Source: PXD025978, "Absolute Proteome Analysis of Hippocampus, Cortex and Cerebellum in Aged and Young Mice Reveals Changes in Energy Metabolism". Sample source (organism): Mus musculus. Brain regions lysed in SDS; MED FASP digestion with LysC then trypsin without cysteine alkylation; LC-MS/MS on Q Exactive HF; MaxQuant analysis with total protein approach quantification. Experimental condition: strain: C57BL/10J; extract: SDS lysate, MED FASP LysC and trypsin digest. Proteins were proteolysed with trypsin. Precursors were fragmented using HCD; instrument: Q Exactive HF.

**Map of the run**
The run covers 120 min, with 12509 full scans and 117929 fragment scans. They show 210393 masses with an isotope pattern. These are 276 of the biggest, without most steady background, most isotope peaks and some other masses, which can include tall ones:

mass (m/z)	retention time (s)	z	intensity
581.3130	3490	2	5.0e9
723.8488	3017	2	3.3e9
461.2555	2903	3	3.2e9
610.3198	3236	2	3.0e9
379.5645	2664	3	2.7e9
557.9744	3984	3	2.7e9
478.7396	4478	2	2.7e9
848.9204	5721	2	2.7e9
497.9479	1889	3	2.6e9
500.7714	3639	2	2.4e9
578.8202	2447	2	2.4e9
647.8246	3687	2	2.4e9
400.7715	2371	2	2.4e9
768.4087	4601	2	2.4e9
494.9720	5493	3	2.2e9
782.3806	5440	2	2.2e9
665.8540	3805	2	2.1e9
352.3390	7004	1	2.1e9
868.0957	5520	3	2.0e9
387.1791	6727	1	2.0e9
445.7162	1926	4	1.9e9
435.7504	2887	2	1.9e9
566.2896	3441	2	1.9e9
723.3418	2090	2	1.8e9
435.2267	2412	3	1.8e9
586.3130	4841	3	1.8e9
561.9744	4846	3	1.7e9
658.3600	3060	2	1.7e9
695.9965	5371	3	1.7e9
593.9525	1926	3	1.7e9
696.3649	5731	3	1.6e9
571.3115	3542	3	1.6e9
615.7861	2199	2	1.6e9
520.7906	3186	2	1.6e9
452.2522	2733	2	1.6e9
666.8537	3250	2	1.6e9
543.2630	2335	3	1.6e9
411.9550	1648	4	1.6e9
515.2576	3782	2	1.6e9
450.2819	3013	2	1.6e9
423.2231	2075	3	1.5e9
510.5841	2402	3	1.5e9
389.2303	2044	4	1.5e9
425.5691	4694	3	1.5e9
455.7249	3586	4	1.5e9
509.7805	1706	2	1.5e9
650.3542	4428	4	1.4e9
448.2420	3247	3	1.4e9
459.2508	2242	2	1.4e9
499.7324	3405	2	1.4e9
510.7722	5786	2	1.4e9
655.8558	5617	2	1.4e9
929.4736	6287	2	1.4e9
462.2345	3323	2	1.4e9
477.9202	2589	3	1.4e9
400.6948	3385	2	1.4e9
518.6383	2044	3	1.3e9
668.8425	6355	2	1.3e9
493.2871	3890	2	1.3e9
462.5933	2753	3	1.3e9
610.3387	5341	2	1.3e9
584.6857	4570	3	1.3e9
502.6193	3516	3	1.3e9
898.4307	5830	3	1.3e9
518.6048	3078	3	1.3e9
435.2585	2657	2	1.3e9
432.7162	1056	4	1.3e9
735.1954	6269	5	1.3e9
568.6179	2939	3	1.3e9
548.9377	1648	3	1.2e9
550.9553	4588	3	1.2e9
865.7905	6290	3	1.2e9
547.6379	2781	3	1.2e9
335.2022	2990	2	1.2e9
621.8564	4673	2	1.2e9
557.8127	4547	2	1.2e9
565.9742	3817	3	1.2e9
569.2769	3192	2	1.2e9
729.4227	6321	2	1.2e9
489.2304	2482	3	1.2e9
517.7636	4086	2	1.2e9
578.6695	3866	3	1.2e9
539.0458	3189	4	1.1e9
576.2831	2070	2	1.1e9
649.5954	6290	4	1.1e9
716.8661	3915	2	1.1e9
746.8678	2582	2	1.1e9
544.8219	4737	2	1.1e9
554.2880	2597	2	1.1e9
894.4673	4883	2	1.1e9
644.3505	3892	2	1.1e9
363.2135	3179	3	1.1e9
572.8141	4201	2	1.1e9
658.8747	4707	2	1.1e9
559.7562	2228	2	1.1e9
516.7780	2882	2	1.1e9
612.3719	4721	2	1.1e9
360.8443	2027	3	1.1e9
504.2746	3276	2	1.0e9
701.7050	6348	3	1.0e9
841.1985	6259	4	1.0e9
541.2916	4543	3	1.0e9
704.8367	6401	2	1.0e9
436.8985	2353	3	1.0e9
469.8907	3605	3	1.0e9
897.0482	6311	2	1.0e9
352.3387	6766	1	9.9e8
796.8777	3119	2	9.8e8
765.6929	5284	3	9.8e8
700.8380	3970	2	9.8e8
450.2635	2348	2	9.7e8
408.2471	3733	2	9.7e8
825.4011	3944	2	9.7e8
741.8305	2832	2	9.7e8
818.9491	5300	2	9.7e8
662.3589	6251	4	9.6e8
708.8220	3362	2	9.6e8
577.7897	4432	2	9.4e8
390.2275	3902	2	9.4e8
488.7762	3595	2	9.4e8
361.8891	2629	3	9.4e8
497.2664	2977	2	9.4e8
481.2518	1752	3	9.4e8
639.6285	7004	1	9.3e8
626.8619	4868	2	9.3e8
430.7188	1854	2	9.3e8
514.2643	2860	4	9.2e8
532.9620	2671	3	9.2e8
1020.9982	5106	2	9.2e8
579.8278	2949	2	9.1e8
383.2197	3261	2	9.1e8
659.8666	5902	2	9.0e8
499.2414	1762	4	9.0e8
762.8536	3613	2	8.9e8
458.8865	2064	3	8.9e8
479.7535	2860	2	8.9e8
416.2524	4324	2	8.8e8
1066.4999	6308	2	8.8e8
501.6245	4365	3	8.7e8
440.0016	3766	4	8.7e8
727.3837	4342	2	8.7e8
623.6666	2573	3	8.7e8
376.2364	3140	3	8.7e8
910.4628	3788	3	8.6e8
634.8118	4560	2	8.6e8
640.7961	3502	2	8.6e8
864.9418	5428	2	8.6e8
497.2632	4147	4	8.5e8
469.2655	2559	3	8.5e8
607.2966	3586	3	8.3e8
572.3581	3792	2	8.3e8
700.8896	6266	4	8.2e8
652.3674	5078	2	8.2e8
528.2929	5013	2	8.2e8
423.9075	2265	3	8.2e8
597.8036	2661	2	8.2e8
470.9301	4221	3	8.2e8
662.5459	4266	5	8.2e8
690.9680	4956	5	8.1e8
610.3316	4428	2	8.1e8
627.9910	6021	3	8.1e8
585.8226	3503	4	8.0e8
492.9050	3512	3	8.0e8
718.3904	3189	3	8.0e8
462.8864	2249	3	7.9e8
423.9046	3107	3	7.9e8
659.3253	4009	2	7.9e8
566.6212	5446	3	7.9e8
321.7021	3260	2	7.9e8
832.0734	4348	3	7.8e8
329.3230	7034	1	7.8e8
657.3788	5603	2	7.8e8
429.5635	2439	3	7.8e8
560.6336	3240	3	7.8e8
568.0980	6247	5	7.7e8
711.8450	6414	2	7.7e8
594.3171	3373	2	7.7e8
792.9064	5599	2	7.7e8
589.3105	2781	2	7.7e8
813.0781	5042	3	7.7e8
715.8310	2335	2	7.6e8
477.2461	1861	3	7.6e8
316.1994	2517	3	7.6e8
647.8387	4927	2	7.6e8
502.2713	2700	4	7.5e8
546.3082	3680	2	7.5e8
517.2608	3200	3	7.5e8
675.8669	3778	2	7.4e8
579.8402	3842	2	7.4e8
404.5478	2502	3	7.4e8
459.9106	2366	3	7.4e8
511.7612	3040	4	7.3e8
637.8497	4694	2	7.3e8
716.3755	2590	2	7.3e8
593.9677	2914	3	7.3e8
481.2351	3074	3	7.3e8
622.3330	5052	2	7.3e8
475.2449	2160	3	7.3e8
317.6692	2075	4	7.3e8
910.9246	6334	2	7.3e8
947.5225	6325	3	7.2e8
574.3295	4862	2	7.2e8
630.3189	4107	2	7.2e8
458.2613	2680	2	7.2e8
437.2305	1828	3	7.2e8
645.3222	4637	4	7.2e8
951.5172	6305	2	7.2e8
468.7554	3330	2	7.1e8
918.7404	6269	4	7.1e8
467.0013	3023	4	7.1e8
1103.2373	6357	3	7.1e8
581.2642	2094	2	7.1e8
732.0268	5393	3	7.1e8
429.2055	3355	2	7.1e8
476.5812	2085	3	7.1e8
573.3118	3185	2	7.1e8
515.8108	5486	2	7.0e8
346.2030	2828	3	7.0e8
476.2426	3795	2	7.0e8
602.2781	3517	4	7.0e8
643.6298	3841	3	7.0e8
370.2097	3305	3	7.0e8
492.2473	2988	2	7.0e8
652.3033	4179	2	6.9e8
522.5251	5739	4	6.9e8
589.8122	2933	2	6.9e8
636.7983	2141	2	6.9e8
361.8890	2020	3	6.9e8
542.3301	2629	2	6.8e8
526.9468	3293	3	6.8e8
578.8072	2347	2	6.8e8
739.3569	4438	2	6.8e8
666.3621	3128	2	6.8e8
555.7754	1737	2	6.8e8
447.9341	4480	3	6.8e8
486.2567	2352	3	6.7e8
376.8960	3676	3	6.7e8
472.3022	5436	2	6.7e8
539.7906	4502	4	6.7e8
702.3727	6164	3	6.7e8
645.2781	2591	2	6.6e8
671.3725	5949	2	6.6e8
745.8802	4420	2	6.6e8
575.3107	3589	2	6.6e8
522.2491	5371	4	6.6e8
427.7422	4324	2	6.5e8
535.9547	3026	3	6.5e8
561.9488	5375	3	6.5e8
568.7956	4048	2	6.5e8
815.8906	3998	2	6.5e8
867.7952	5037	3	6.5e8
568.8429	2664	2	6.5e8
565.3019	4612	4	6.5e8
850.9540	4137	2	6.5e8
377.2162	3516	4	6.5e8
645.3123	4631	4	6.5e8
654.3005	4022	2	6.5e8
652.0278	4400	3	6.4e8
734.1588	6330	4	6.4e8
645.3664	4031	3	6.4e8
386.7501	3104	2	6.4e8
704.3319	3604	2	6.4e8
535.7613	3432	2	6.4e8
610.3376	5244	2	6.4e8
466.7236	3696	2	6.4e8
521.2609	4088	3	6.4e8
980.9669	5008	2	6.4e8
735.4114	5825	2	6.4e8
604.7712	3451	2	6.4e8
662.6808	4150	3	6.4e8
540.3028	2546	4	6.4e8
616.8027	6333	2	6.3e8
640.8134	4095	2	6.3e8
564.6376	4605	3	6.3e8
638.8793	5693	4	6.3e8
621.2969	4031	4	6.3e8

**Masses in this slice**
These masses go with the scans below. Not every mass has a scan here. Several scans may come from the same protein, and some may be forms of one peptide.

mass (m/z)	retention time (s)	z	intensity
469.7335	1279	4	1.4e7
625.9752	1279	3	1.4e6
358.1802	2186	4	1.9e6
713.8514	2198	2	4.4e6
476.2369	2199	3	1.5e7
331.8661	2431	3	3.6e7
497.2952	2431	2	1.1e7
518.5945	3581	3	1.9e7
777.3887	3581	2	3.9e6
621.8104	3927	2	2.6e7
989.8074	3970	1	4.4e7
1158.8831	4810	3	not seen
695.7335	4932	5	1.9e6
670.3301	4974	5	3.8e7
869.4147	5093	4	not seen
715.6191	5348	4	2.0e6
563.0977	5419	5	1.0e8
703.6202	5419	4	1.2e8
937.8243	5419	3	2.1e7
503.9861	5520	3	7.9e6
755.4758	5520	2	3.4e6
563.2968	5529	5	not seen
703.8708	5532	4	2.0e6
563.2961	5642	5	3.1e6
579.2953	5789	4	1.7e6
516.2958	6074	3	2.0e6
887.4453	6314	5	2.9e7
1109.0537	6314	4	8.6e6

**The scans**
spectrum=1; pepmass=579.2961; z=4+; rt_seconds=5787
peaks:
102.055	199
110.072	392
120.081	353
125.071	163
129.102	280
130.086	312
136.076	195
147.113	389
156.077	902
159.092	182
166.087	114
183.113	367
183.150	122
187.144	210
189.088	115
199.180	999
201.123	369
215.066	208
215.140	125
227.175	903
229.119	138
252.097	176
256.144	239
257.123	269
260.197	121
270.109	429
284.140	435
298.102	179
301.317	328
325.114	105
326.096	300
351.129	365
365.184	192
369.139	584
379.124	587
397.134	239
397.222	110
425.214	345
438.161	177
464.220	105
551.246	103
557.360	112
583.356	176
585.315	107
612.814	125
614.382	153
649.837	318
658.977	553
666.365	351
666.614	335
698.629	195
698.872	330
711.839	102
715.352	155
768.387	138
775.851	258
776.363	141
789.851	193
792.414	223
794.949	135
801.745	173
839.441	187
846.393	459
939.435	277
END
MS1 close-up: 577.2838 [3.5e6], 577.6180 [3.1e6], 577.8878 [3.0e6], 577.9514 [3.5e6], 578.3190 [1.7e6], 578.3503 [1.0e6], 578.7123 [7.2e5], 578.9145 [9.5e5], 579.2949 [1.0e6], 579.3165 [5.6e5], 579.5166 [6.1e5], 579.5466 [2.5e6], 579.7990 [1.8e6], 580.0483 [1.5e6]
Call: LLLPWLEARIHEGCEEPATH [probable]
From: Clathrin heavy chain 1 (Cltc, Q68FD5)
Peak assignments: 102.055 is E immonium, 110.072 is H immonium, 156.077 is y1, 159.092 is W immonium, 199.180 is a2, 227.175 is b2, 257.123 is y2, 397.222 is int. LPW, 425.214 is y4, 658.977 is y17+++, 789.851 is y14++, 846.393 is y15++, 939.435 is y16++

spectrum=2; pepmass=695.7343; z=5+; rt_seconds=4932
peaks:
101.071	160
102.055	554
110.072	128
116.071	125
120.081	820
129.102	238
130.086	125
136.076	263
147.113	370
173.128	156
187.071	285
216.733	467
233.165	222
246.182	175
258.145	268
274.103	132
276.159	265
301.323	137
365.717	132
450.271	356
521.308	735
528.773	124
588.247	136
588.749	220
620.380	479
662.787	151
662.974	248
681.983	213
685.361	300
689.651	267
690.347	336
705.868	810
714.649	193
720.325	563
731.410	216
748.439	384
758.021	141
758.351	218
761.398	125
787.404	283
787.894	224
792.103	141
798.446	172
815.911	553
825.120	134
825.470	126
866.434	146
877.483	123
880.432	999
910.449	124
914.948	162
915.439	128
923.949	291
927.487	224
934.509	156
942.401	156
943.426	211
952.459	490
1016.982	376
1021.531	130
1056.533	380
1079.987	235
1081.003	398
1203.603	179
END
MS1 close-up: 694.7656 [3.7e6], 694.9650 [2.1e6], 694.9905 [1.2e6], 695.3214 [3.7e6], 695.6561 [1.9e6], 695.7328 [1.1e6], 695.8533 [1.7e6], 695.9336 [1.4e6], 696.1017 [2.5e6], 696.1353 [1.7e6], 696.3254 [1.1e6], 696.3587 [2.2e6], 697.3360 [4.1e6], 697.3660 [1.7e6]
Call: TNRLAELEEFIN(deam)GPNNAHIQQVGDRCYDEK [possible]; TNRLAELEEFINGPNN(deam)AHIQQVGDRCYDEK [unlikely]; TNRLAELEEFINGPN(deam)NAHIQQVGDRCYDEK [unlikely]
The fragments leave the site open.
From: Clathrin heavy chain 1 (Cltc, Q68FD5), if the peptide is right
Peak assignments under the best match: 101.071 is Q immonium, 102.055 is E immonium, 110.072 is H immonium, 120.081 is F immonium, 129.102 is y1-H2O, 130.086 is y1-NH3, 136.076 is Y immonium, 147.113 is y1, 258.145 is y2-H2O, 276.159 is y2, 528.773 is b9++, 662.974 is y17+++, 681.983 is y18+++, 685.361 is b6, 720.325 is y19+++, 758.021 is y20+++, 758.351 is y20+++ 13C, 798.446 is b7, 927.487 is b8, 1056.533 is b9, 1079.987 is y19++, 1203.603 is b10

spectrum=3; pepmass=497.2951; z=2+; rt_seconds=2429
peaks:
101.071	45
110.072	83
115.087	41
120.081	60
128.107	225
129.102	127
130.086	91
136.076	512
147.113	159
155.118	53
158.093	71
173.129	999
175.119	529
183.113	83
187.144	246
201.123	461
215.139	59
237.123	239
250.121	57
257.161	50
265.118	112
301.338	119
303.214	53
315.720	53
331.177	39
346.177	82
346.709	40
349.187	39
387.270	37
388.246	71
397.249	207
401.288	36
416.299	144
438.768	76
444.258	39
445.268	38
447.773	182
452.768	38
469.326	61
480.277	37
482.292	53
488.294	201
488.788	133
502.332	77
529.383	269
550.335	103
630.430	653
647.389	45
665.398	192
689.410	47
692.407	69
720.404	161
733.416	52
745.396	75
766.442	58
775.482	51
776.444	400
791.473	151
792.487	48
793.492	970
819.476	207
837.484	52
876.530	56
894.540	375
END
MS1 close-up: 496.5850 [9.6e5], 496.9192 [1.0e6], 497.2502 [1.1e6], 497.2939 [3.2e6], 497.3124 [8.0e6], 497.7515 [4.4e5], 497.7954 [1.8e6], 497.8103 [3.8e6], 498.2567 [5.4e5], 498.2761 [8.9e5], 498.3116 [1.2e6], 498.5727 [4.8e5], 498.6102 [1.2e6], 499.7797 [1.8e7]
Call: SLSRYLVR [confident]
From: Clathrin heavy chain 1 (Cltc, Q68FD5)
Peak assignments: 136.076 is Y immonium, 158.093 is y1-NH3, 173.129 is a2, 175.119 is y1, 183.113 is b2-H2O, 201.123 is b2, 257.161 is y2-NH3, 387.270 is y3, 444.258 is b4, 445.268 is y7-NH3++, 488.294 is parent-H2O++, 488.788 is parent-NH3++, 550.335 is y4, 689.410 is y5-NH3, 692.407 is a6, 720.404 is b6, 776.444 is y6-NH3, 791.473 is a7, 819.476 is b7

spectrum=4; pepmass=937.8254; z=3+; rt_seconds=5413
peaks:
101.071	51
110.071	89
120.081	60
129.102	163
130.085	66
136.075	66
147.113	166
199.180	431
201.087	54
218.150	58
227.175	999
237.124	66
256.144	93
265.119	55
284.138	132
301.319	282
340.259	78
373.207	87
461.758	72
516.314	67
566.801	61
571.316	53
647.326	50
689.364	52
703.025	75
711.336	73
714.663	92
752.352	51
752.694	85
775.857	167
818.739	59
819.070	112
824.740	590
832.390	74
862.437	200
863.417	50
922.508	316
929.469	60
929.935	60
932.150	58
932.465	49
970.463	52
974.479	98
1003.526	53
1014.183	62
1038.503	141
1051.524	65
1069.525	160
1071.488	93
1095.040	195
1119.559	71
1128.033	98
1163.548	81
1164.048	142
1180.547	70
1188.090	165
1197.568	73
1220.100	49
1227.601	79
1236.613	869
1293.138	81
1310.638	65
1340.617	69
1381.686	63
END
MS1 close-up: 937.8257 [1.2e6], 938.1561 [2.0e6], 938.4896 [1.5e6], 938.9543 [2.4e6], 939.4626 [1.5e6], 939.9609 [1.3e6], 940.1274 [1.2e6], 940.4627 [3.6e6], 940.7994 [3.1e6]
Against scan 1, the neutral mass is about 497.30 Da heavier. Shared peaks include that scan's b2. Shifted by that mass, divided by the ion's charge: that scan's y4 to 922.508 (y9 here), y14++ to 1038.503 (y19++ here), y15++ to 1095.040 (y20++ here), y16++ to 1188.090 (y21++ here), y17+++ to 824.740 (y22+++ here).
Call: LLLPWLEARIHEGCEEPATHNALAK [probable]
From: Clathrin heavy chain 1 (Cltc, Q68FD5)
Peak assignments: 110.071 is H immonium, 129.102 is y1-H2O, 130.085 is y1-NH3, 147.113 is y1, 199.180 is a2, 201.087 is int. EA, 218.150 is y2, 227.175 is b2, 256.144 is int. PW-CO, 284.138 is int. PW, 340.259 is b3, 461.758 is y9++, 516.314 is y5, 824.740 is y22+++, 862.437 is y23+++, 922.508 is y9, 929.469 is y17-H2O++, 929.935 is y17-NH3++, 932.150 is parent-NH3+++, 1038.503 is y19++, 1095.040 is y20++, 1188.090 is y21++, 1227.601 is y22-H2O++, 1236.613 is y22++, 1293.138 is y23++, 1340.617 is y13

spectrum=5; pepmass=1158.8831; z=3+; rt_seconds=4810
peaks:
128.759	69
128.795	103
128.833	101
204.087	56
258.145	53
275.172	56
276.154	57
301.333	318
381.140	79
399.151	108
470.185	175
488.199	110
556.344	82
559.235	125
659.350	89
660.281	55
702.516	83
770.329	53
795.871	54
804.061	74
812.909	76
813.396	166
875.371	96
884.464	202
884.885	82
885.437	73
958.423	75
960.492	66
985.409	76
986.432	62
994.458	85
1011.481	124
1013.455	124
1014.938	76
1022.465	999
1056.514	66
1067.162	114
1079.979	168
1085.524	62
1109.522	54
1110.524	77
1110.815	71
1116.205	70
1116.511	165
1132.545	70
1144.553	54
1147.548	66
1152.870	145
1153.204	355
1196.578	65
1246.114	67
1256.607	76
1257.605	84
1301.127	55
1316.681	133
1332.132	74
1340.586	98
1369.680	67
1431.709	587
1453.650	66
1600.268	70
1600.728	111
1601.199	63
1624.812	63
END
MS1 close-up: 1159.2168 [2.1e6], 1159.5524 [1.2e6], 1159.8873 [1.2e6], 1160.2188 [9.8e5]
Call: TNRLAELEEFIN(deam)GPNNAHIQQVGDRCYDEK [probable]
From: Clathrin heavy chain 1 (Cltc, Q68FD5)
Peak assignments: 258.145 is y2-H2O, 276.154 is y2, 795.871 is y13++, 985.409 is y8, 1011.481 is b18++, 1013.455 is y18-H2O++, 1022.465 is y18++, 1056.514 is b9, 1079.979 is y19++, 1152.870 is parent-H2O+++, 1153.204 is parent-NH3+++, 1316.681 is b11, 1340.586 is y11, 1431.709 is b12, 1453.650 is y12, 1600.268 is b28++

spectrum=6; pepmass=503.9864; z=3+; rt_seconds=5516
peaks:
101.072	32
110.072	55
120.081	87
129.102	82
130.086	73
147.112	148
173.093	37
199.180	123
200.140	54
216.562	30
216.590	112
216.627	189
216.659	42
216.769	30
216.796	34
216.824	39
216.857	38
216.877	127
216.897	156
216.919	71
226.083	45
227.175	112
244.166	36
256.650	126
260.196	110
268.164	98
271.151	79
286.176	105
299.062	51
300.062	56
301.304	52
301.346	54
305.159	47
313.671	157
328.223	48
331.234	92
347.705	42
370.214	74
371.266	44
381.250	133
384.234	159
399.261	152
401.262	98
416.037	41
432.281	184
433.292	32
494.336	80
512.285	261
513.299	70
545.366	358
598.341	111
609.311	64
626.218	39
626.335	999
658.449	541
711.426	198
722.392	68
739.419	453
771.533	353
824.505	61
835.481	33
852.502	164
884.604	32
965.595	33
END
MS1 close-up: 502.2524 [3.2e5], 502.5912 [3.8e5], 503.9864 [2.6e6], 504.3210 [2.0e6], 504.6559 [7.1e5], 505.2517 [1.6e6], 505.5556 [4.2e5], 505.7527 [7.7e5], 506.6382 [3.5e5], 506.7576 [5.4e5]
Call: RNLQNLLILTAIK [confident]
From: Clathrin heavy chain 1 (Cltc, Q68FD5)
Peak assignments: 101.072 is Q immonium, 129.102 is y1-H2O, 130.086 is y1-NH3, 147.112 is y1, 173.093 is int. TA, 199.180 is int. LL-CO, 227.175 is int. LL, 256.650 is b4++, 260.196 is y2, 268.164 is int. LTA-H2O, 271.151 is b2, 286.176 is int. LTA, 305.159 is b5-NH3++, 313.671 is b5++, 328.223 is int. ILT, 331.234 is y3, 370.214 is b6++, 384.234 is b3, 399.261 is int. ILTA, 432.281 is y4, 545.366 is y5, 598.341 is a5, 609.311 is b5-NH3, 626.335 is b5, 658.449 is y6, 711.426 is a6, 722.392 is b6-NH3, 739.419 is b6, 771.533 is y7, 824.505 is a7, 835.481 is b7-NH3, 852.502 is b7, 965.595 is b8

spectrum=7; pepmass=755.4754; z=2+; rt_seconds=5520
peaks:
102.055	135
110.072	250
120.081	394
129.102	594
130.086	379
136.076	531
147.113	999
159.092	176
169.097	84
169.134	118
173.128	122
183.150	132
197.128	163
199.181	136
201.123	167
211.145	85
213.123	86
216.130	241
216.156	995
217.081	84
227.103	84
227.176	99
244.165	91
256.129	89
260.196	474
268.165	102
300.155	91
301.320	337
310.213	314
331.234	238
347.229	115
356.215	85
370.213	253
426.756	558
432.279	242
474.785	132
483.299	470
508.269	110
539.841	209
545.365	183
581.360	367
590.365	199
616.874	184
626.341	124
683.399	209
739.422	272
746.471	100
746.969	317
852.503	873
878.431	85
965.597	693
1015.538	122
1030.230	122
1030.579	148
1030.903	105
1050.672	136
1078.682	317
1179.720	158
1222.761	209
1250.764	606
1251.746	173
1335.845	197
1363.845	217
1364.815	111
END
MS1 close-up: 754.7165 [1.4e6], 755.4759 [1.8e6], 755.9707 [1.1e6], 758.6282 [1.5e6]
The same neutral mass as scan 6, in a different charge state and at about the same time. Shared peaks include that scan's b6++, b7, b8, y1, y2, y3, y4 and y5.
Call: RNLQNLLILTAIK [confident]
From: Clathrin heavy chain 1 (Cltc, Q68FD5)
Peak assignments: 129.102 is y1-H2O, 130.086 is y1-NH3, 147.113 is y1, 199.181 is int. LL-CO, 227.176 is int. LL, 260.196 is y2, 331.234 is y3, 370.213 is b6++, 426.756 is b7++, 432.279 is y4, 474.785 is b8-NH3++, 483.299 is b8++, 539.841 is b9++, 545.365 is y5, 581.360 is b10-H2O++, 590.365 is b10++, 616.874 is b11-H2O++, 626.341 is b5, 739.422 is b6, 746.471 is parent-H2O++, 746.969 is parent-NH3++, 852.503 is b7, 965.597 is b8, 1050.672 is a9, 1078.682 is b9, 1179.720 is b10, 1222.761 is a11, 1250.764 is b11, 1335.845 is y12-H2O, 1363.845 is b12

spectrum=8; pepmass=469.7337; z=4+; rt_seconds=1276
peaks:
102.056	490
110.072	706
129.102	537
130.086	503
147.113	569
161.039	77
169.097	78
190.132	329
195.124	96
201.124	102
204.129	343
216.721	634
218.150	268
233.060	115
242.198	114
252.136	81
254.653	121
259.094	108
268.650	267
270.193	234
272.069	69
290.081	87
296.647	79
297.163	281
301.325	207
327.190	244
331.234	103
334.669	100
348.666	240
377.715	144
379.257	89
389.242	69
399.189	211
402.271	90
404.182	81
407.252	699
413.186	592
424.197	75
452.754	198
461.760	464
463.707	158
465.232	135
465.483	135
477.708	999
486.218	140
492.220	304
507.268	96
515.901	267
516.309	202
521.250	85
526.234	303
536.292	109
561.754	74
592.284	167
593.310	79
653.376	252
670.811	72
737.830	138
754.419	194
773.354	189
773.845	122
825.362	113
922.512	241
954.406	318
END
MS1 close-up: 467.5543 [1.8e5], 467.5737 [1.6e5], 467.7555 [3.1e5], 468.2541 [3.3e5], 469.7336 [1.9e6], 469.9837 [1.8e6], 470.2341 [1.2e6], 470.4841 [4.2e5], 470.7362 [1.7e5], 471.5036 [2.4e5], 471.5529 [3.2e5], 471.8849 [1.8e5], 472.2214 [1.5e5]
Compared with scan 4, the neutral mass is about 935.55 Da lighter. The peaks in common include scan 4's y1, y2, y5, y9 and y9++.
Call: RIHEGCEEPATHNALAK [confident]
From: Clathrin heavy chain 1 (Cltc, Q68FD5)
Peak assignments: 102.056 is E immonium, 110.072 is H immonium, 129.102 is y1-H2O, 130.086 is y1-NH3, 147.113 is y1, 161.039 is int. GC, 169.097 is int. PA, 195.124 is b3-H2O++, 201.124 is y2-NH3, 204.129 is b3++, 218.150 is y2, 233.060 is int. CE, 242.198 is a2, 259.094 is int. EE, 268.650 is b4++, 270.193 is b2, 272.069 is int. EGC-H2O, 290.081 is int. EGC, 297.163 is b5++, 327.190 is y6++, 331.234 is y3, 348.666 is b6++, 377.715 is y7++, 379.257 is a3, 389.242 is b3-H2O, 399.189 is int. EPAT, 402.271 is y4, 404.182 is b7-H2O++, 407.252 is b3, 413.186 is b7++, 424.197 is int. ATHN, 452.754 is y9-H2O++, 461.760 is y9++, 465.232 is parent-H2O++++, 465.483 is parent-NH3++++, 477.708 is b8++, 492.220 is b13+++, 515.901 is b14+++, 516.309 is y5, 521.250 is int. PATHN, 526.234 is b9++, 536.292 is b4, 561.754 is b10++, 592.284 is int. PATHNA, 593.310 is b5, 653.376 is y6, 670.811 is y13++, 737.830 is b13++, 754.419 is y7, 773.354 is b14++, 825.362 is b7, 922.512 is y9, 954.406 is b8

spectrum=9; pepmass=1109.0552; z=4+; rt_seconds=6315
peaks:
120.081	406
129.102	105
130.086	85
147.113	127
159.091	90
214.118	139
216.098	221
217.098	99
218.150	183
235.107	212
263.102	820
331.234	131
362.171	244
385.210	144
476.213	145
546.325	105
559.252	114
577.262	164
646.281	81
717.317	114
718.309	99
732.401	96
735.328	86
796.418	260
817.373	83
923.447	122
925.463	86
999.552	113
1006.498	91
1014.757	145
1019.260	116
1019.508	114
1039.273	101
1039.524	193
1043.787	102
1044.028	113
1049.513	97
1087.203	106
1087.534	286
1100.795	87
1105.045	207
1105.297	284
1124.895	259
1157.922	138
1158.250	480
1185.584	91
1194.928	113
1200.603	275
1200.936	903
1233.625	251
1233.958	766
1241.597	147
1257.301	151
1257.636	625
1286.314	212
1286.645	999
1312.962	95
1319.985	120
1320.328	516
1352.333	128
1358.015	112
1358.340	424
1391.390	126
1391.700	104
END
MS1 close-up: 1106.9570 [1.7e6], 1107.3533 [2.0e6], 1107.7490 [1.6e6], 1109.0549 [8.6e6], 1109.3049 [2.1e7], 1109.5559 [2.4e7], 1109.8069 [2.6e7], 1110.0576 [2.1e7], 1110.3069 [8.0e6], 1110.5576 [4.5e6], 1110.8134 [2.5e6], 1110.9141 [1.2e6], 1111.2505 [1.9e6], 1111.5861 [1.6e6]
Call: FDVNTSAVQVLIEHIGNLDRAYEFAERCNEPAVWSQLAK [probable]
From: Clathrin heavy chain 1 (Cltc, Q68FD5)
Peak assignments: 120.081 is F immonium, 129.102 is y1-H2O, 130.086 is y1-NH3, 147.113 is y1, 159.091 is W immonium, 218.150 is y2, 235.107 is a2, 263.102 is b2, 331.234 is y3, 362.171 is b3, 476.213 is b4, 546.325 is y5, 559.252 is b5-H2O, 577.262 is b5, 646.281 is b6-H2O, 717.317 is b7-H2O, 718.309 is b7-NH3, 732.401 is y6, 735.328 is b7, 817.373 is b8-NH3, 999.552 is y9, 1006.498 is y26+++, 1049.513 is y27+++, 1087.203 is y28+++, 1087.534 is y28+++ 13C, 1124.895 is y29+++, 1157.922 is y30+++, 1158.250 is y30+++ 13C, 1200.603 is y31+++, 1200.936 is y31+++ 13C, 1233.625 is y32+++, 1233.958 is y32+++ 13C, 1257.301 is y33+++, 1257.636 is y33+++ 13C, 1286.314 is y34+++, 1319.985 is y35+++, 1320.328 is y35+++ 13C, 1358.015 is y36+++, 1358.340 is y36+++ 13C

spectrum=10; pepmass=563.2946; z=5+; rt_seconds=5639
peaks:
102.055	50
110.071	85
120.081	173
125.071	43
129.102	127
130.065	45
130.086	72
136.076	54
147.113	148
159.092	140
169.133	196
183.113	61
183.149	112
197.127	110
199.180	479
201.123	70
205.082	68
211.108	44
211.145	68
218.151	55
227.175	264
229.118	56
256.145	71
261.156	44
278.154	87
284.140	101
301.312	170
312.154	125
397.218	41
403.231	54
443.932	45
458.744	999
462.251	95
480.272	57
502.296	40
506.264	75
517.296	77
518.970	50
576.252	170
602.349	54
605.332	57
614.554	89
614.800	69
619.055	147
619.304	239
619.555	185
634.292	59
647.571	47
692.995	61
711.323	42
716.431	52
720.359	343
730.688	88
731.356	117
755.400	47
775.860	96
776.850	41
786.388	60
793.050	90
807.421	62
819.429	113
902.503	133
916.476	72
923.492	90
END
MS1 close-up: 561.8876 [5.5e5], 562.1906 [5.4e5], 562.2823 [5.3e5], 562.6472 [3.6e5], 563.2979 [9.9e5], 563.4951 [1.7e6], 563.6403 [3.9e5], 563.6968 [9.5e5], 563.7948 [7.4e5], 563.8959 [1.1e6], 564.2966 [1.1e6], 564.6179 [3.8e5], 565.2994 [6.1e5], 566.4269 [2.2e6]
Compared with scan 4, the neutral mass is about 0.98 Da heavier. Recurring here: that scan's b2, y1 and y2. Moved by the same mass, divided by the ion's charge: scan 4's y5 to 517.296, y9 to 923.492, y9++ to 462.251.
Call: LLLPWLEARIHEGCEEPATHN(deam)ALAK [probable]
From: Clathrin heavy chain 1 (Cltc, Q68FD5)
Peak assignments: 102.055 is E immonium, 110.071 is H immonium, 129.102 is y1-H2O, 130.086 is y1-NH3, 147.113 is y1, 159.092 is W immonium, 199.180 is a2, 201.123 is y2-NH3, 218.151 is y2, 227.175 is b2, 462.251 is y9++, 517.296 is y5, 634.292 is y12-NH3++, 692.995 is y19+++, 720.359 is b19+++, 730.688 is y20+++, 755.400 is y7, 807.421 is b14-H2O++, 923.492 is y9

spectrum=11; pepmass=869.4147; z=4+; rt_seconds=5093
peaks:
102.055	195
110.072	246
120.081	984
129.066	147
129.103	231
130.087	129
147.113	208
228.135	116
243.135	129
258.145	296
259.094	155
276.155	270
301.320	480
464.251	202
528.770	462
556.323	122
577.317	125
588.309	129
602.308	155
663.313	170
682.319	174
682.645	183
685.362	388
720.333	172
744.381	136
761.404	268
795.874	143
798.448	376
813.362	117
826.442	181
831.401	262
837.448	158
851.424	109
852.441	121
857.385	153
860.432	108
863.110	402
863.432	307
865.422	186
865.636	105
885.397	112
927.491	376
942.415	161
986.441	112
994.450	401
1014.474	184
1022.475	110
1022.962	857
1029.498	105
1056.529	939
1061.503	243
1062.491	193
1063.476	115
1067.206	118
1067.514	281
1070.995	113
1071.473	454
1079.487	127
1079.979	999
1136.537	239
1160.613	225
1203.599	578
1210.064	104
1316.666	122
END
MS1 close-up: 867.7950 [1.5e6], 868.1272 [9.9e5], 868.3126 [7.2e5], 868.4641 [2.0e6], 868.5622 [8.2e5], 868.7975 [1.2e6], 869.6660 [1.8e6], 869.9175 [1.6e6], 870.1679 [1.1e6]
The same neutral mass as scan 5, in a different charge state, but 5 min later. A modification may sit on another residue here, which would move the fragments between the two sites. Recurring here: scan 5's b9, b11, y2, y13++ and y19++.
Call: TNRLAELEEFINGPNN(deam)AHIQQVGDRCYDEK [possible]; TNRLAELEEFINGPN(deam)NAHIQQVGDRCYDEK [unlikely]
The fragments leave the site open.
From: Clathrin heavy chain 1 (Cltc, Q68FD5)
Peak assignments under the best match: 102.055 is E immonium, 110.072 is H immonium, 120.081 is F immonium, 129.103 is y1-H2O, 130.087 is y1-NH3, 147.113 is y1, 228.135 is int. IN, 243.135 is int. EL, 258.145 is y2-H2O, 259.094 is int. EE, 276.155 is y2, 464.251 is b8++, 528.770 is b9++, 556.323 is b5, 602.308 is b10++, 663.313 is y17+++, 682.319 is y18+++, 685.362 is b6, 720.333 is y19+++, 744.381 is b13++, 795.874 is y13++, 798.448 is b7, 813.362 is y6, 831.401 is y14++, 927.491 is b8, 994.450 is y17++, 1022.962 is y18++, 1056.529 is b9, 1070.995 is y19-H2O++, 1071.473 is y19-NH3++, 1079.979 is y19++, 1136.537 is y20++, 1203.599 is b10, 1210.064 is y21++, 1316.666 is b11

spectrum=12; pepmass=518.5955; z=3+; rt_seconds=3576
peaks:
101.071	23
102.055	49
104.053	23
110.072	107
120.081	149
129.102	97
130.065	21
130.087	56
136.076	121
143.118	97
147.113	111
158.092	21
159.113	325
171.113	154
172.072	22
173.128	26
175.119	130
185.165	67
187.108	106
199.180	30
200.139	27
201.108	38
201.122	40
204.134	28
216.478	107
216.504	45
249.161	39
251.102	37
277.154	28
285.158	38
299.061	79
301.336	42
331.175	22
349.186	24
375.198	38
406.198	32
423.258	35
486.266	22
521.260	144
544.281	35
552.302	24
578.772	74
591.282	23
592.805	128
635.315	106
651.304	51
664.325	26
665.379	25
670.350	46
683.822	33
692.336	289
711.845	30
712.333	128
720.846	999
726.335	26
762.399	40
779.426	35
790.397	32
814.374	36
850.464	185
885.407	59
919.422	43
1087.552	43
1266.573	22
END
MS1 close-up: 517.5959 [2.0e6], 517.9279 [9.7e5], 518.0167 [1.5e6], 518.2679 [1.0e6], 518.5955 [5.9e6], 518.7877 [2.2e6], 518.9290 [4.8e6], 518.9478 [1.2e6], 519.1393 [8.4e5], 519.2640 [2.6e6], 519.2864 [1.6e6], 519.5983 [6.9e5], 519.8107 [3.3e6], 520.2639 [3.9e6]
Call: IGNLDRAYEFAER [confident]
From: Clathrin heavy chain 1 (Cltc, Q68FD5)
Peak assignments: 102.055 is E immonium, 120.081 is F immonium, 136.076 is Y immonium, 143.118 is a2, 158.092 is y1-NH3, 171.113 is b2, 172.072 is int. GN, 175.119 is y1, 285.158 is b3, 375.198 is y3, 521.260 is y8++, 578.772 is y9++, 635.315 is y10++, 651.304 is y5, 683.822 is y11-NH3++, 692.336 is y11++, 711.845 is y12-H2O++, 712.333 is y12-NH3++, 720.846 is y12++, 814.374 is y6, 885.407 is y7

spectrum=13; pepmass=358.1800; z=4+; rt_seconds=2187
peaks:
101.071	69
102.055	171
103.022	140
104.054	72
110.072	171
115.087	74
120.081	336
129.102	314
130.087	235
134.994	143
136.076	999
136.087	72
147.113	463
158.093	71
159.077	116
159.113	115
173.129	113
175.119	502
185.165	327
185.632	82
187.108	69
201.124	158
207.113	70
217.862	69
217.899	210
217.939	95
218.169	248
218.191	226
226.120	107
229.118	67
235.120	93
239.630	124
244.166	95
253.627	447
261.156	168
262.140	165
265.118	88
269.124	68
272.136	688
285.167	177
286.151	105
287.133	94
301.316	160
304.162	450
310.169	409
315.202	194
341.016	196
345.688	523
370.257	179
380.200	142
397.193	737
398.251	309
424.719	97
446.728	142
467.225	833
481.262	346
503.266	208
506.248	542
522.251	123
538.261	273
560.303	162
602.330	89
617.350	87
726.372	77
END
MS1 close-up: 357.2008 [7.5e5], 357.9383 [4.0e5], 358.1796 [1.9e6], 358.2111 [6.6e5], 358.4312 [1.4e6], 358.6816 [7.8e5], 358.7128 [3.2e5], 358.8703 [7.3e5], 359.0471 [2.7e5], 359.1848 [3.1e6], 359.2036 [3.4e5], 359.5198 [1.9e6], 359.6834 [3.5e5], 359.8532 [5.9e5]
Call: RDPHLACVAYER [confident]
From: Clathrin heavy chain 1 (Cltc, Q68FD5)
Peak assignments: 102.055 is E immonium, 110.072 is H immonium, 136.076 is Y immonium, 158.093 is y1-NH3, 175.119 is y1, 207.113 is b5+++, 235.120 is int. PH, 253.627 is b4++, 272.136 is b2, 286.151 is y2-H2O, 287.133 is y2-NH3, 304.162 is y2, 310.169 is b5++, 345.688 is b6++, 397.193 is b7++, 446.728 is b8++, 467.225 is y3, 506.248 is b4, 522.251 is int. PHLAC, 538.261 is y4

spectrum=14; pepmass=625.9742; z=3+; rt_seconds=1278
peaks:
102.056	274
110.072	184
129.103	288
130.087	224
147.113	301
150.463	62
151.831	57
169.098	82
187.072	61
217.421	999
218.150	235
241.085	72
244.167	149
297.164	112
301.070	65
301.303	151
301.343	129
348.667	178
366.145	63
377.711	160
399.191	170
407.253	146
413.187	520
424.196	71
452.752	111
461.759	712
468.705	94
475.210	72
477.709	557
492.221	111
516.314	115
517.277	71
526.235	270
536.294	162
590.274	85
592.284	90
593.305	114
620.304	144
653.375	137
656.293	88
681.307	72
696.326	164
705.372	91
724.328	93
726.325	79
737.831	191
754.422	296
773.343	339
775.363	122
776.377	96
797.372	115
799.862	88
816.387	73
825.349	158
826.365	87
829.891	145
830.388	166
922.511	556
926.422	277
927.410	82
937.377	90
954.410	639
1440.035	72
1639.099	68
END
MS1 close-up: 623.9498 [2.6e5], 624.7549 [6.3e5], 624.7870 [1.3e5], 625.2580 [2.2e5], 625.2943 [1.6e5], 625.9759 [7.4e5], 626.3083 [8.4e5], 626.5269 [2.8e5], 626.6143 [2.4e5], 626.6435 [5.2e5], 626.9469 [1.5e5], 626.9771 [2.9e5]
Same neutral mass as scan 8, in a different charge state and at about the same time. Recurring here: that scan's y1, y2, y5, y6, y7, y7++, y9 and y9++.
Call: RIHEGCEEPATHNALAK [confident]
From: Clathrin heavy chain 1 (Cltc, Q68FD5)
Peak assignments: 102.056 is E immonium, 110.072 is H immonium, 129.103 is y1-H2O, 130.087 is y1-NH3, 147.113 is y1, 169.098 is int. PA, 187.072 is int. EG, 218.150 is y2, 297.164 is b5++, 348.667 is b6++, 377.711 is y7++, 399.191 is int. EPAT, 407.253 is b3, 413.187 is b7++, 424.196 is int. ATHN, 452.752 is y9-H2O++, 461.759 is y9++, 468.705 is b8-H2O++, 477.709 is b8++, 516.314 is y5, 517.277 is y10-H2O++, 526.235 is b9++, 536.294 is b4, 592.284 is int. PATHNA, 620.304 is parent-NH3+++, 653.375 is y6, 696.326 is b6, 737.831 is b13++, 754.422 is y7, 773.343 is b14++, 829.891 is b15++, 830.388 is b15++ 13C, 922.511 is y9, 926.422 is a8, 937.377 is b8-NH3, 954.410 is b8

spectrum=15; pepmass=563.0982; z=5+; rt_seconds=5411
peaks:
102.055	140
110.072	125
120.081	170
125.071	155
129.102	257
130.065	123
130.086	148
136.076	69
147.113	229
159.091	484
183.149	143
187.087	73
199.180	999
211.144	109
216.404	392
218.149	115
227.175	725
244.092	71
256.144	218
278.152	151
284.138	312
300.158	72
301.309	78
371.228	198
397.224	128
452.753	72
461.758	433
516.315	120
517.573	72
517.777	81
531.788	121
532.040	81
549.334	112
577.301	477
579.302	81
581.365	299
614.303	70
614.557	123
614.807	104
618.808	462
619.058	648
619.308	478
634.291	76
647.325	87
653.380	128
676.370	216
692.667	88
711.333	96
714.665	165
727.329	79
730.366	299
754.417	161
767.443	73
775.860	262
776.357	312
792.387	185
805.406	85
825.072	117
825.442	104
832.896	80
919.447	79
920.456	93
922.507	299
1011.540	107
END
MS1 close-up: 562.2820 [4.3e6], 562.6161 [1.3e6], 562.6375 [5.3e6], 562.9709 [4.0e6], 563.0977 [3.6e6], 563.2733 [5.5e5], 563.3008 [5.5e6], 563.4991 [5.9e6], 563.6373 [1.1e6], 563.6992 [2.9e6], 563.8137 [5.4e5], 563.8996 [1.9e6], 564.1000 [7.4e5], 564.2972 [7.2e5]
Same neutral mass as scan 4, in a different charge state and at about the same time. The peaks in common include that scan's b2, y1, y2, y5, y9 and y9++.
Call: LLLPWLEARIHEGCEEPATHNALAK [probable]
From: Clathrin heavy chain 1 (Cltc, Q68FD5)
Peak assignments: 102.055 is E immonium, 110.072 is H immonium, 129.102 is y1-H2O, 130.086 is y1-NH3, 147.113 is y1, 159.091 is W immonium, 199.180 is a2, 218.149 is y2, 227.175 is b2, 397.224 is int. LPW, 452.753 is y9-H2O++, 461.758 is y9++, 516.315 is y5, 653.380 is y6, 692.667 is y19+++, 730.366 is y20+++, 754.417 is y7, 792.387 is y21+++, 922.507 is y9
Likely co-fragmented peptide: KLEPIWNEVGLEMK, charge 3, m/z 562.64; its peaks: 278.152 is y2, 371.228 is b3, 577.301 is y5, 581.365 is b5, 676.370 is y6, 767.443 is b6, 805.406 is y7, 919.447 is y8

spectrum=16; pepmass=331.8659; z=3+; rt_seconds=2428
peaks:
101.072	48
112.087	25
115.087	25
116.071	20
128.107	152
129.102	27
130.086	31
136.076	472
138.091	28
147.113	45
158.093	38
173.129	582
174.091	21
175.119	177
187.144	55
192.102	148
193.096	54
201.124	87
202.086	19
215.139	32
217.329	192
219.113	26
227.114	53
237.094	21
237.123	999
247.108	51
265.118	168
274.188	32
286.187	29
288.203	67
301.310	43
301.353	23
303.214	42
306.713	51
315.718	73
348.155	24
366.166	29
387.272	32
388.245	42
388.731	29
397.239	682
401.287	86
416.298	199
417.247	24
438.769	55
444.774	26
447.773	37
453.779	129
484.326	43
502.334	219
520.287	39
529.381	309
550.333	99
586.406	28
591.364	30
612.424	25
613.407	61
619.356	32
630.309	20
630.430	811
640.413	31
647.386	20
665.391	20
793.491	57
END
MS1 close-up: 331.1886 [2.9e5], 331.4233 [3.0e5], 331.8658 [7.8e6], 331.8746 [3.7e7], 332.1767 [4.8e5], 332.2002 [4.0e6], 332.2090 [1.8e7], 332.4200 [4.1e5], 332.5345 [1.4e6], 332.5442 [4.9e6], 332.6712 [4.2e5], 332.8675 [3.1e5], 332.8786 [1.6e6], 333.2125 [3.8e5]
The same neutral mass as scan 3, in a different charge state and at about the same time. Shared peaks include that scan's b2, y1, y3 and y4.
Call: SLSRYLVR [confident]
From: Clathrin heavy chain 1 (Cltc, Q68FD5)
Peak assignments: 112.087 is R-NH3 immonium, 136.076 is Y immonium, 158.093 is y1-NH3, 173.129 is a2, 175.119 is y1, 201.124 is b2, 274.188 is y2, 387.272 is y3, 397.239 is y6++, 444.774 is y7-H2O++, 453.779 is y7++, 520.287 is int. LSRY, 550.333 is y4
Likely co-fragmented peptide: VTYTLLRK, charge 3, m/z 331.87; its peaks: 147.113 is y1, 303.214 is y2, 416.298 is y3, 529.381 is y4, 630.430 is y5, 793.491 is y6

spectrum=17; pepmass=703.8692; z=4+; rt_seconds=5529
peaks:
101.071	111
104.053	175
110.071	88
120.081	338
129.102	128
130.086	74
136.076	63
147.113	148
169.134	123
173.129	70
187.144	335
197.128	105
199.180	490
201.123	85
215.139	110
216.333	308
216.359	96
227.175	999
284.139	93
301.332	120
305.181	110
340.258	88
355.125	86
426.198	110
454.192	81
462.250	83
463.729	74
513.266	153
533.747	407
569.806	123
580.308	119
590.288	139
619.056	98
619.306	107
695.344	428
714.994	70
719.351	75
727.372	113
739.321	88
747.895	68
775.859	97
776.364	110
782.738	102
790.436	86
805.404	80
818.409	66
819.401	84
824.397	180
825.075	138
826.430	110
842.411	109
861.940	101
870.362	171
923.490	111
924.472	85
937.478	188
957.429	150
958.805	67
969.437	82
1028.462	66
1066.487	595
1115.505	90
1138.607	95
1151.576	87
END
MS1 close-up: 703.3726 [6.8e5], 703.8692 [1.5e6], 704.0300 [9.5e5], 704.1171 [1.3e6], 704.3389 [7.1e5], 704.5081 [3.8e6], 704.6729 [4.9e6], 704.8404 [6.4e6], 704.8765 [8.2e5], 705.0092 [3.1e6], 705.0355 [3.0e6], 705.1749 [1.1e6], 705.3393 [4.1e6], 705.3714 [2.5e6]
Same neutral mass as scan 10, at another charge, but 2 min earlier. Recurring here: scan 10's b2, y1, y9 and y9++.
Call: LLLPWLEARIHEGCEEPATHN(deam)ALAK [possible]
From: Clathrin heavy chain 1 (Cltc, Q68FD5), if the peptide is right
Peak assignments: 110.071 is H immonium, 129.102 is y1-H2O, 130.086 is y1-NH3, 147.113 is y1, 199.180 is a2, 201.123 is y2-NH3, 227.175 is b2, 340.258 is b3, 462.250 is y9++, 619.056 is y22++++, 619.306 is y22++++ 13C, 825.075 is y22+++, 826.430 is y8, 923.490 is y9

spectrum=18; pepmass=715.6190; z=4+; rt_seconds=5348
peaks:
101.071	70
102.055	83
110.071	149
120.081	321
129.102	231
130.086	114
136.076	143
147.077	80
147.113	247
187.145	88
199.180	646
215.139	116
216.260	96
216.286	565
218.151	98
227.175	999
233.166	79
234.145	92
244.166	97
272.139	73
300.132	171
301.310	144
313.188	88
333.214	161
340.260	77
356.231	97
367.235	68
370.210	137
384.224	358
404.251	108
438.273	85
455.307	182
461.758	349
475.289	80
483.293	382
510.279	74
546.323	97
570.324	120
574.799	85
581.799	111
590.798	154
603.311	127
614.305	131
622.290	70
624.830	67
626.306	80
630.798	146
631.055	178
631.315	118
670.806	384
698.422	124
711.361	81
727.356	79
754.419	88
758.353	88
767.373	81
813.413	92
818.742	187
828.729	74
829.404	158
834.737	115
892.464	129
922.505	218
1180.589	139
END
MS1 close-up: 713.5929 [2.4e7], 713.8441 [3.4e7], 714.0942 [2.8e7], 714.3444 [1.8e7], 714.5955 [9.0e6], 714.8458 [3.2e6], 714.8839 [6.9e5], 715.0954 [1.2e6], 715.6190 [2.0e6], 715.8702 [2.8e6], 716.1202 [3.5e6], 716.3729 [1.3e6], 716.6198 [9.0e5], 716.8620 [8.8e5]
Call: LLLPWLEARIHEGC(triox)EEPATHNALAK [unlikely]
From: Clathrin heavy chain 1 (Cltc, Q68FD5), if the peptide is right
Peak assignments: 102.055 is E immonium, 110.071 is H immonium, 129.102 is y1-H2O, 130.086 is y1-NH3, 147.113 is y1, 199.180 is a2, 218.151 is y2, 227.175 is b2, 340.260 is b3, 370.210 is int. NALA, 461.758 is y9++, 581.799 is y11-H2O++, 590.798 is y11++, 630.798 is y22++++, 631.055 is y22++++ 13C, 711.361 is parent-NH3++++, 754.419 is y7, 922.505 is y9, 1180.589 is y11

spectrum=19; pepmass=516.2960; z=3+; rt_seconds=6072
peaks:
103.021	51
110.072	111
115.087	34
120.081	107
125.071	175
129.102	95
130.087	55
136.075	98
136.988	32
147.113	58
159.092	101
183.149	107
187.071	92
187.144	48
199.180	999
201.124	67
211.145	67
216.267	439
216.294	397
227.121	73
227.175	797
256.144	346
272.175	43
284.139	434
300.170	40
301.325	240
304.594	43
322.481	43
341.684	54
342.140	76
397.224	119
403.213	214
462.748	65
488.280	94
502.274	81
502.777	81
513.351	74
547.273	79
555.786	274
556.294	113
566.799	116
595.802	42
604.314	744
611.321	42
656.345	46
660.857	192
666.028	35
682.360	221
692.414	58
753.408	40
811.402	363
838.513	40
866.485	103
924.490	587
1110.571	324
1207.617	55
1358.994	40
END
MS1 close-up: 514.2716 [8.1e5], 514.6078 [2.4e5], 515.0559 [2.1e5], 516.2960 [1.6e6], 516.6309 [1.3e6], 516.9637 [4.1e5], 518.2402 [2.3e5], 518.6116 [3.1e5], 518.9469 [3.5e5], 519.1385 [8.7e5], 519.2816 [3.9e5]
Against scan 1, the neutral mass is about 767.29 Da lighter. The peaks in common include scan 1's b2. Shifted by that mass, divided by the ion's charge: scan 1's y15++ to 462.748 (y8++ here), y16++ to 555.786 (y9++ here), y17+++ to 403.213 (y10+++ here).
Call: LLLPWLEARIHEG [confident]
From: Clathrin heavy chain 1 (Cltc, Q68FD5)
Peak assignments: 110.072 is H immonium, 159.092 is W immonium, 183.149 is int. LP-CO, 187.071 is y2-H2O, 199.180 is a2, 211.145 is int. LP, 227.175 is b2, 256.144 is int. PW-CO, 272.175 is int. WL-CO, 284.139 is int. PW, 300.170 is int. WL, 341.684 is y6++, 342.140 is y3, 397.224 is int. LPW, 403.213 is y10+++, 462.748 is y8++, 547.273 is y9-NH3++, 555.786 is y9++, 595.802 is y10-NH3++, 604.314 is y10++, 611.321 is y5, 660.857 is y11++, 682.360 is y6, 811.402 is y7, 924.490 is y8, 1110.571 is y9, 1207.617 is y10

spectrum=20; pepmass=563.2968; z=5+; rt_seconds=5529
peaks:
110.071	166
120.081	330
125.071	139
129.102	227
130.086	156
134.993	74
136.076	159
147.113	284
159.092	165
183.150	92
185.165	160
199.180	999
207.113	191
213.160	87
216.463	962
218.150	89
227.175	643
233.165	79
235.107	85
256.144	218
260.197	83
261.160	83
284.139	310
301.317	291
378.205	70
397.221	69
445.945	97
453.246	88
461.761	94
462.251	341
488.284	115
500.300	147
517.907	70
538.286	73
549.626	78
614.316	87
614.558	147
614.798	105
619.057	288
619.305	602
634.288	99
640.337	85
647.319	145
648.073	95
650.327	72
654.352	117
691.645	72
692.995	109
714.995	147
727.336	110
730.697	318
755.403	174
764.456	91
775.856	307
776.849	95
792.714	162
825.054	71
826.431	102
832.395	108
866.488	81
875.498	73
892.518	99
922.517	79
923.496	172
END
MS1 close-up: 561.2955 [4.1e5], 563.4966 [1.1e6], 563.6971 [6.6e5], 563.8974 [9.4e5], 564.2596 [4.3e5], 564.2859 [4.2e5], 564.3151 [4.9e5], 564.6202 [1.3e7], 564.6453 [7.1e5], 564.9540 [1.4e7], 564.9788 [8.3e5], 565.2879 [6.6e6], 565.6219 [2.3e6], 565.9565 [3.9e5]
The same precursor as scan 10, but 2 min earlier. The peaks in common include scan 10's b2, y1, y2, y7, y9, y9++, y19+++ and y20+++.
Call: LLLPWLEARIHEGCEEPATHN(deam)ALAK [probable]
From: Clathrin heavy chain 1 (Cltc, Q68FD5)
Peak assignments: 110.071 is H immonium, 129.102 is y1-H2O, 130.086 is y1-NH3, 147.113 is y1, 159.092 is W immonium, 199.180 is a2, 218.150 is y2, 227.175 is b2, 378.205 is y7++, 397.221 is int. LPW, 453.246 is y9-H2O++, 462.251 is y9++, 634.288 is y12-NH3++, 654.352 is y6, 692.995 is y19+++, 730.697 is y20+++, 755.403 is y7, 792.714 is y21+++, 825.054 is y22+++, 826.431 is y8, 923.496 is y9

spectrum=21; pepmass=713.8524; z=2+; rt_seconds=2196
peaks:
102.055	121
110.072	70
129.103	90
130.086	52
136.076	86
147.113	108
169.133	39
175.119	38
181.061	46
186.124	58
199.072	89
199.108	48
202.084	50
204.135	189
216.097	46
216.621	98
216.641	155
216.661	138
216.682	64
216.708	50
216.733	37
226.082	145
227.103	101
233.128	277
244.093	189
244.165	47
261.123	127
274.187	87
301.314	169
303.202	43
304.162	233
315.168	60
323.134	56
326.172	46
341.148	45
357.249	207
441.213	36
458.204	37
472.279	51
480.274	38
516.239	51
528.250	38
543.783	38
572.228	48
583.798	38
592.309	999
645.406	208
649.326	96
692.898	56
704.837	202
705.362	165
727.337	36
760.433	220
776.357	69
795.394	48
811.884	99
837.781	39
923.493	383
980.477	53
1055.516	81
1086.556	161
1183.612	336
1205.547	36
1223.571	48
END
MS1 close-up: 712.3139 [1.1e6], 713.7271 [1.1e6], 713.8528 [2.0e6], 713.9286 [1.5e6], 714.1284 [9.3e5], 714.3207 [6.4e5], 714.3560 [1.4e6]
Call: ENPYYDSRVVGK [confident]
From: Clathrin heavy chain 1 (Cltc, Q68FD5)
Peak assignments: 102.055 is a1, 129.103 is y1-H2O, 130.086 is y1-NH3, 136.076 is Y immonium, 147.113 is y1, 186.124 is y2-H2O, 204.135 is y2, 216.097 is a2, 226.082 is b2-H2O, 233.128 is int. PY-CO, 244.093 is b2, 261.123 is int. PY, 303.202 is y3, 323.134 is b3-H2O, 341.148 is b3, 543.783 is y9++, 583.798 is y10-NH3++, 592.309 is y10++, 645.406 is y6, 649.326 is y11++, 760.433 is y7, 923.493 is y8, 1086.556 is y9, 1183.612 is y10, 1223.571 is b10

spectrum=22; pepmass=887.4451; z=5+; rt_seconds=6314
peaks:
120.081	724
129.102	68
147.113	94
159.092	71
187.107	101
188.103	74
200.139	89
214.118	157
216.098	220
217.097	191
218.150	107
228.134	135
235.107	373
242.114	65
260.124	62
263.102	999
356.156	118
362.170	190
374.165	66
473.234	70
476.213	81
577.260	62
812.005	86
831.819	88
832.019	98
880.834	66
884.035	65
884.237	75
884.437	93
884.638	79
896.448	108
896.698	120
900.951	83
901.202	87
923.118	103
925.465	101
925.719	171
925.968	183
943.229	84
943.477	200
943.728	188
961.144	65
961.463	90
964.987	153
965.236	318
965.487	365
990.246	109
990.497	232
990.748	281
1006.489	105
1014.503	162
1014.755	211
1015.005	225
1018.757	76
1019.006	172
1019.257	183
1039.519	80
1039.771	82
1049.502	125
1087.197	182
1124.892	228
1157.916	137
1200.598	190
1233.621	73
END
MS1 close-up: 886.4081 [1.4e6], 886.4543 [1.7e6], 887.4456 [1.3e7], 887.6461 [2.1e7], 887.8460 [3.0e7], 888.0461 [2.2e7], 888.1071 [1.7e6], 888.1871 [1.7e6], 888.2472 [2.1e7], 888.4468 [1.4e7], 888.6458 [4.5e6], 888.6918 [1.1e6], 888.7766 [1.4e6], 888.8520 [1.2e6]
The same neutral mass as scan 9, at another charge and at about the same time. The peaks in common include scan 9's y2, y26+++, y27+++, y28+++, y29+++, y30+++, y31+++ and y32+++.
Call: FDVNTSAVQVLIEHIGNLDRAYEFAERCNEPAVWSQLAK [probable]
From: Clathrin heavy chain 1 (Cltc, Q68FD5)
Peak assignments: 120.081 is F immonium, 129.102 is y1-H2O, 147.113 is y1, 159.092 is W immonium, 200.139 is y2-H2O, 218.150 is y2, 235.107 is a2, 242.114 is int. TSA-H2O, 260.124 is int. TSA, 263.102 is b2, 362.170 is b3, 374.165 is int. NTSA, 476.213 is b4, 577.260 is b5, 884.035 is parent-NH3^5, 884.237 is parent-NH3^5 13C, 884.437 is parent-NH3^5 13C2, 884.638 is parent-NH3^5 13C3, 923.118 is y24+++, 1006.489 is y26+++, 1049.502 is y27+++, 1087.197 is y28+++, 1124.892 is y29+++, 1157.916 is y30+++, 1200.598 is y31+++, 1233.621 is y32+++

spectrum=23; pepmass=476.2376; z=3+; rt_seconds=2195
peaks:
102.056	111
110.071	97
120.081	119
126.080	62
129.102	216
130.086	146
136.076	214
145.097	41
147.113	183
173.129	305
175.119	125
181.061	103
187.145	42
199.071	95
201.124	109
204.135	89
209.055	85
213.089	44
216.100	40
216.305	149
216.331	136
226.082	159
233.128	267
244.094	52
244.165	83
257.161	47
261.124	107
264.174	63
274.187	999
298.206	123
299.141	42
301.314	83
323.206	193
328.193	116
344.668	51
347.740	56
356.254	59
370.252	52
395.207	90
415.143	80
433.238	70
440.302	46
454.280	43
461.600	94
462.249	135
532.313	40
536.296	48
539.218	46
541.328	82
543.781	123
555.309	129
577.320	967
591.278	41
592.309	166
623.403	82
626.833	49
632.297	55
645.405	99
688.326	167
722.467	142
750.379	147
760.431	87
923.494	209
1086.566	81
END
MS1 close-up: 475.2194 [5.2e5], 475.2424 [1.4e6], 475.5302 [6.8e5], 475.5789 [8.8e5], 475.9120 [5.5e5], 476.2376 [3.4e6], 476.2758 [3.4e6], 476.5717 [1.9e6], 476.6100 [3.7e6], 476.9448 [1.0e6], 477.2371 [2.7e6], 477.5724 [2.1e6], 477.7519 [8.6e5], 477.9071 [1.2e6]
Same neutral mass as scan 21, in a different charge state and at about the same time. Shared peaks include scan 21's y1, y2, y6, y7, y8, y9, y9++ and y10++.
Call: ENPYYDSRVVGK [confident]
From: Clathrin heavy chain 1 (Cltc, Q68FD5)
Peak assignments: 102.056 is a1, 129.102 is y1-H2O, 130.086 is y1-NH3, 136.076 is Y immonium, 147.113 is y1, 204.135 is y2, 216.100 is a2, 226.082 is b2-H2O, 244.094 is b2, 323.206 is y6++, 395.207 is y10+++, 462.249 is y8++, 539.218 is int. PYYD, 543.781 is y9++, 592.309 is y10++, 645.405 is y6, 760.431 is y7, 923.494 is y8, 1086.566 is y9

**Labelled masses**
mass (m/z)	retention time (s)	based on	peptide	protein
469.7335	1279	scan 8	RIHEGCEEPATHNALAK	Cltc
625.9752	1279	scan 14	RIHEGCEEPATHNALAK	Cltc
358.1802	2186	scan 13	RDPHLACVAYER	Cltc
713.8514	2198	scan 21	ENPYYDSRVVGK	Cltc
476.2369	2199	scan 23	ENPYYDSRVVGK	Cltc
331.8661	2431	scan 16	SLSRYLVR	Cltc
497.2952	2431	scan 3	SLSRYLVR	Cltc
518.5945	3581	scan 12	IGNLDRAYEFAER	Cltc
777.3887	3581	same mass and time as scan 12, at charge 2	IGNLDRAYEFAER	Cltc
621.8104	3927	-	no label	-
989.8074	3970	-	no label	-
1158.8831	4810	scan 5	TNRLAELEEFIN(deam)GPNNAHIQQVGDRCYDEK	Cltc
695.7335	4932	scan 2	TNRLAELEEFIN(deam)GPNNAHIQQVGDRCYDEK (uncertain)	Cltc, if the peptide is right
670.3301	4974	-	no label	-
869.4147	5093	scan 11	TNRLAELEEFINGPNN(deam)AHIQQVGDRCYDEK (site uncertain)	Cltc
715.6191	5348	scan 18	LLLPWLEARIHEGC(triox)EEPATHNALAK (only a guess)	Cltc, if the peptide is right
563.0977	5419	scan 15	LLLPWLEARIHEGCEEPATHNALAK	Cltc
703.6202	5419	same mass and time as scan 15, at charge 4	LLLPWLEARIHEGCEEPATHNALAK	Cltc
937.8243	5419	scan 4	LLLPWLEARIHEGCEEPATHNALAK	Cltc
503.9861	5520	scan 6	RNLQNLLILTAIK	Cltc
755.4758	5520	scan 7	RNLQNLLILTAIK	Cltc
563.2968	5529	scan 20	LLLPWLEARIHEGCEEPATHN(deam)ALAK	Cltc
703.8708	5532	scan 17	LLLPWLEARIHEGCEEPATHN(deam)ALAK (uncertain)	Cltc, if the peptide is right
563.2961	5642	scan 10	LLLPWLEARIHEGCEEPATHN(deam)ALAK	Cltc
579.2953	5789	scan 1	LLLPWLEARIHEGCEEPATH	Cltc
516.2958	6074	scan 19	LLLPWLEARIHEG	Cltc
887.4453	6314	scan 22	FDVNTSAVQVLIEHIGNLDRAYEFAERCNEPAVWSQLAK	Cltc
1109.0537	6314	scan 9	FDVNTSAVQVLIEHIGNLDRAYEFAERCNEPAVWSQLAK	Cltc

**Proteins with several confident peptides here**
- Scans 1, 3, 4, 5, 6, 7, 8, 9, 10, 11, 12, 13, 14, 15, 16, 19, 20, 21, 22 and 23: 11 peptides of Clathrin heavy chain 1 (Cltc, Q68FD5). These scans cover residues 857-881, 896-907, 912-923, 942-949, 1022-1034, 1075-1113 and 1180-1209 of its 1675 residues. Scans 2, 17 and 18 may belong here too.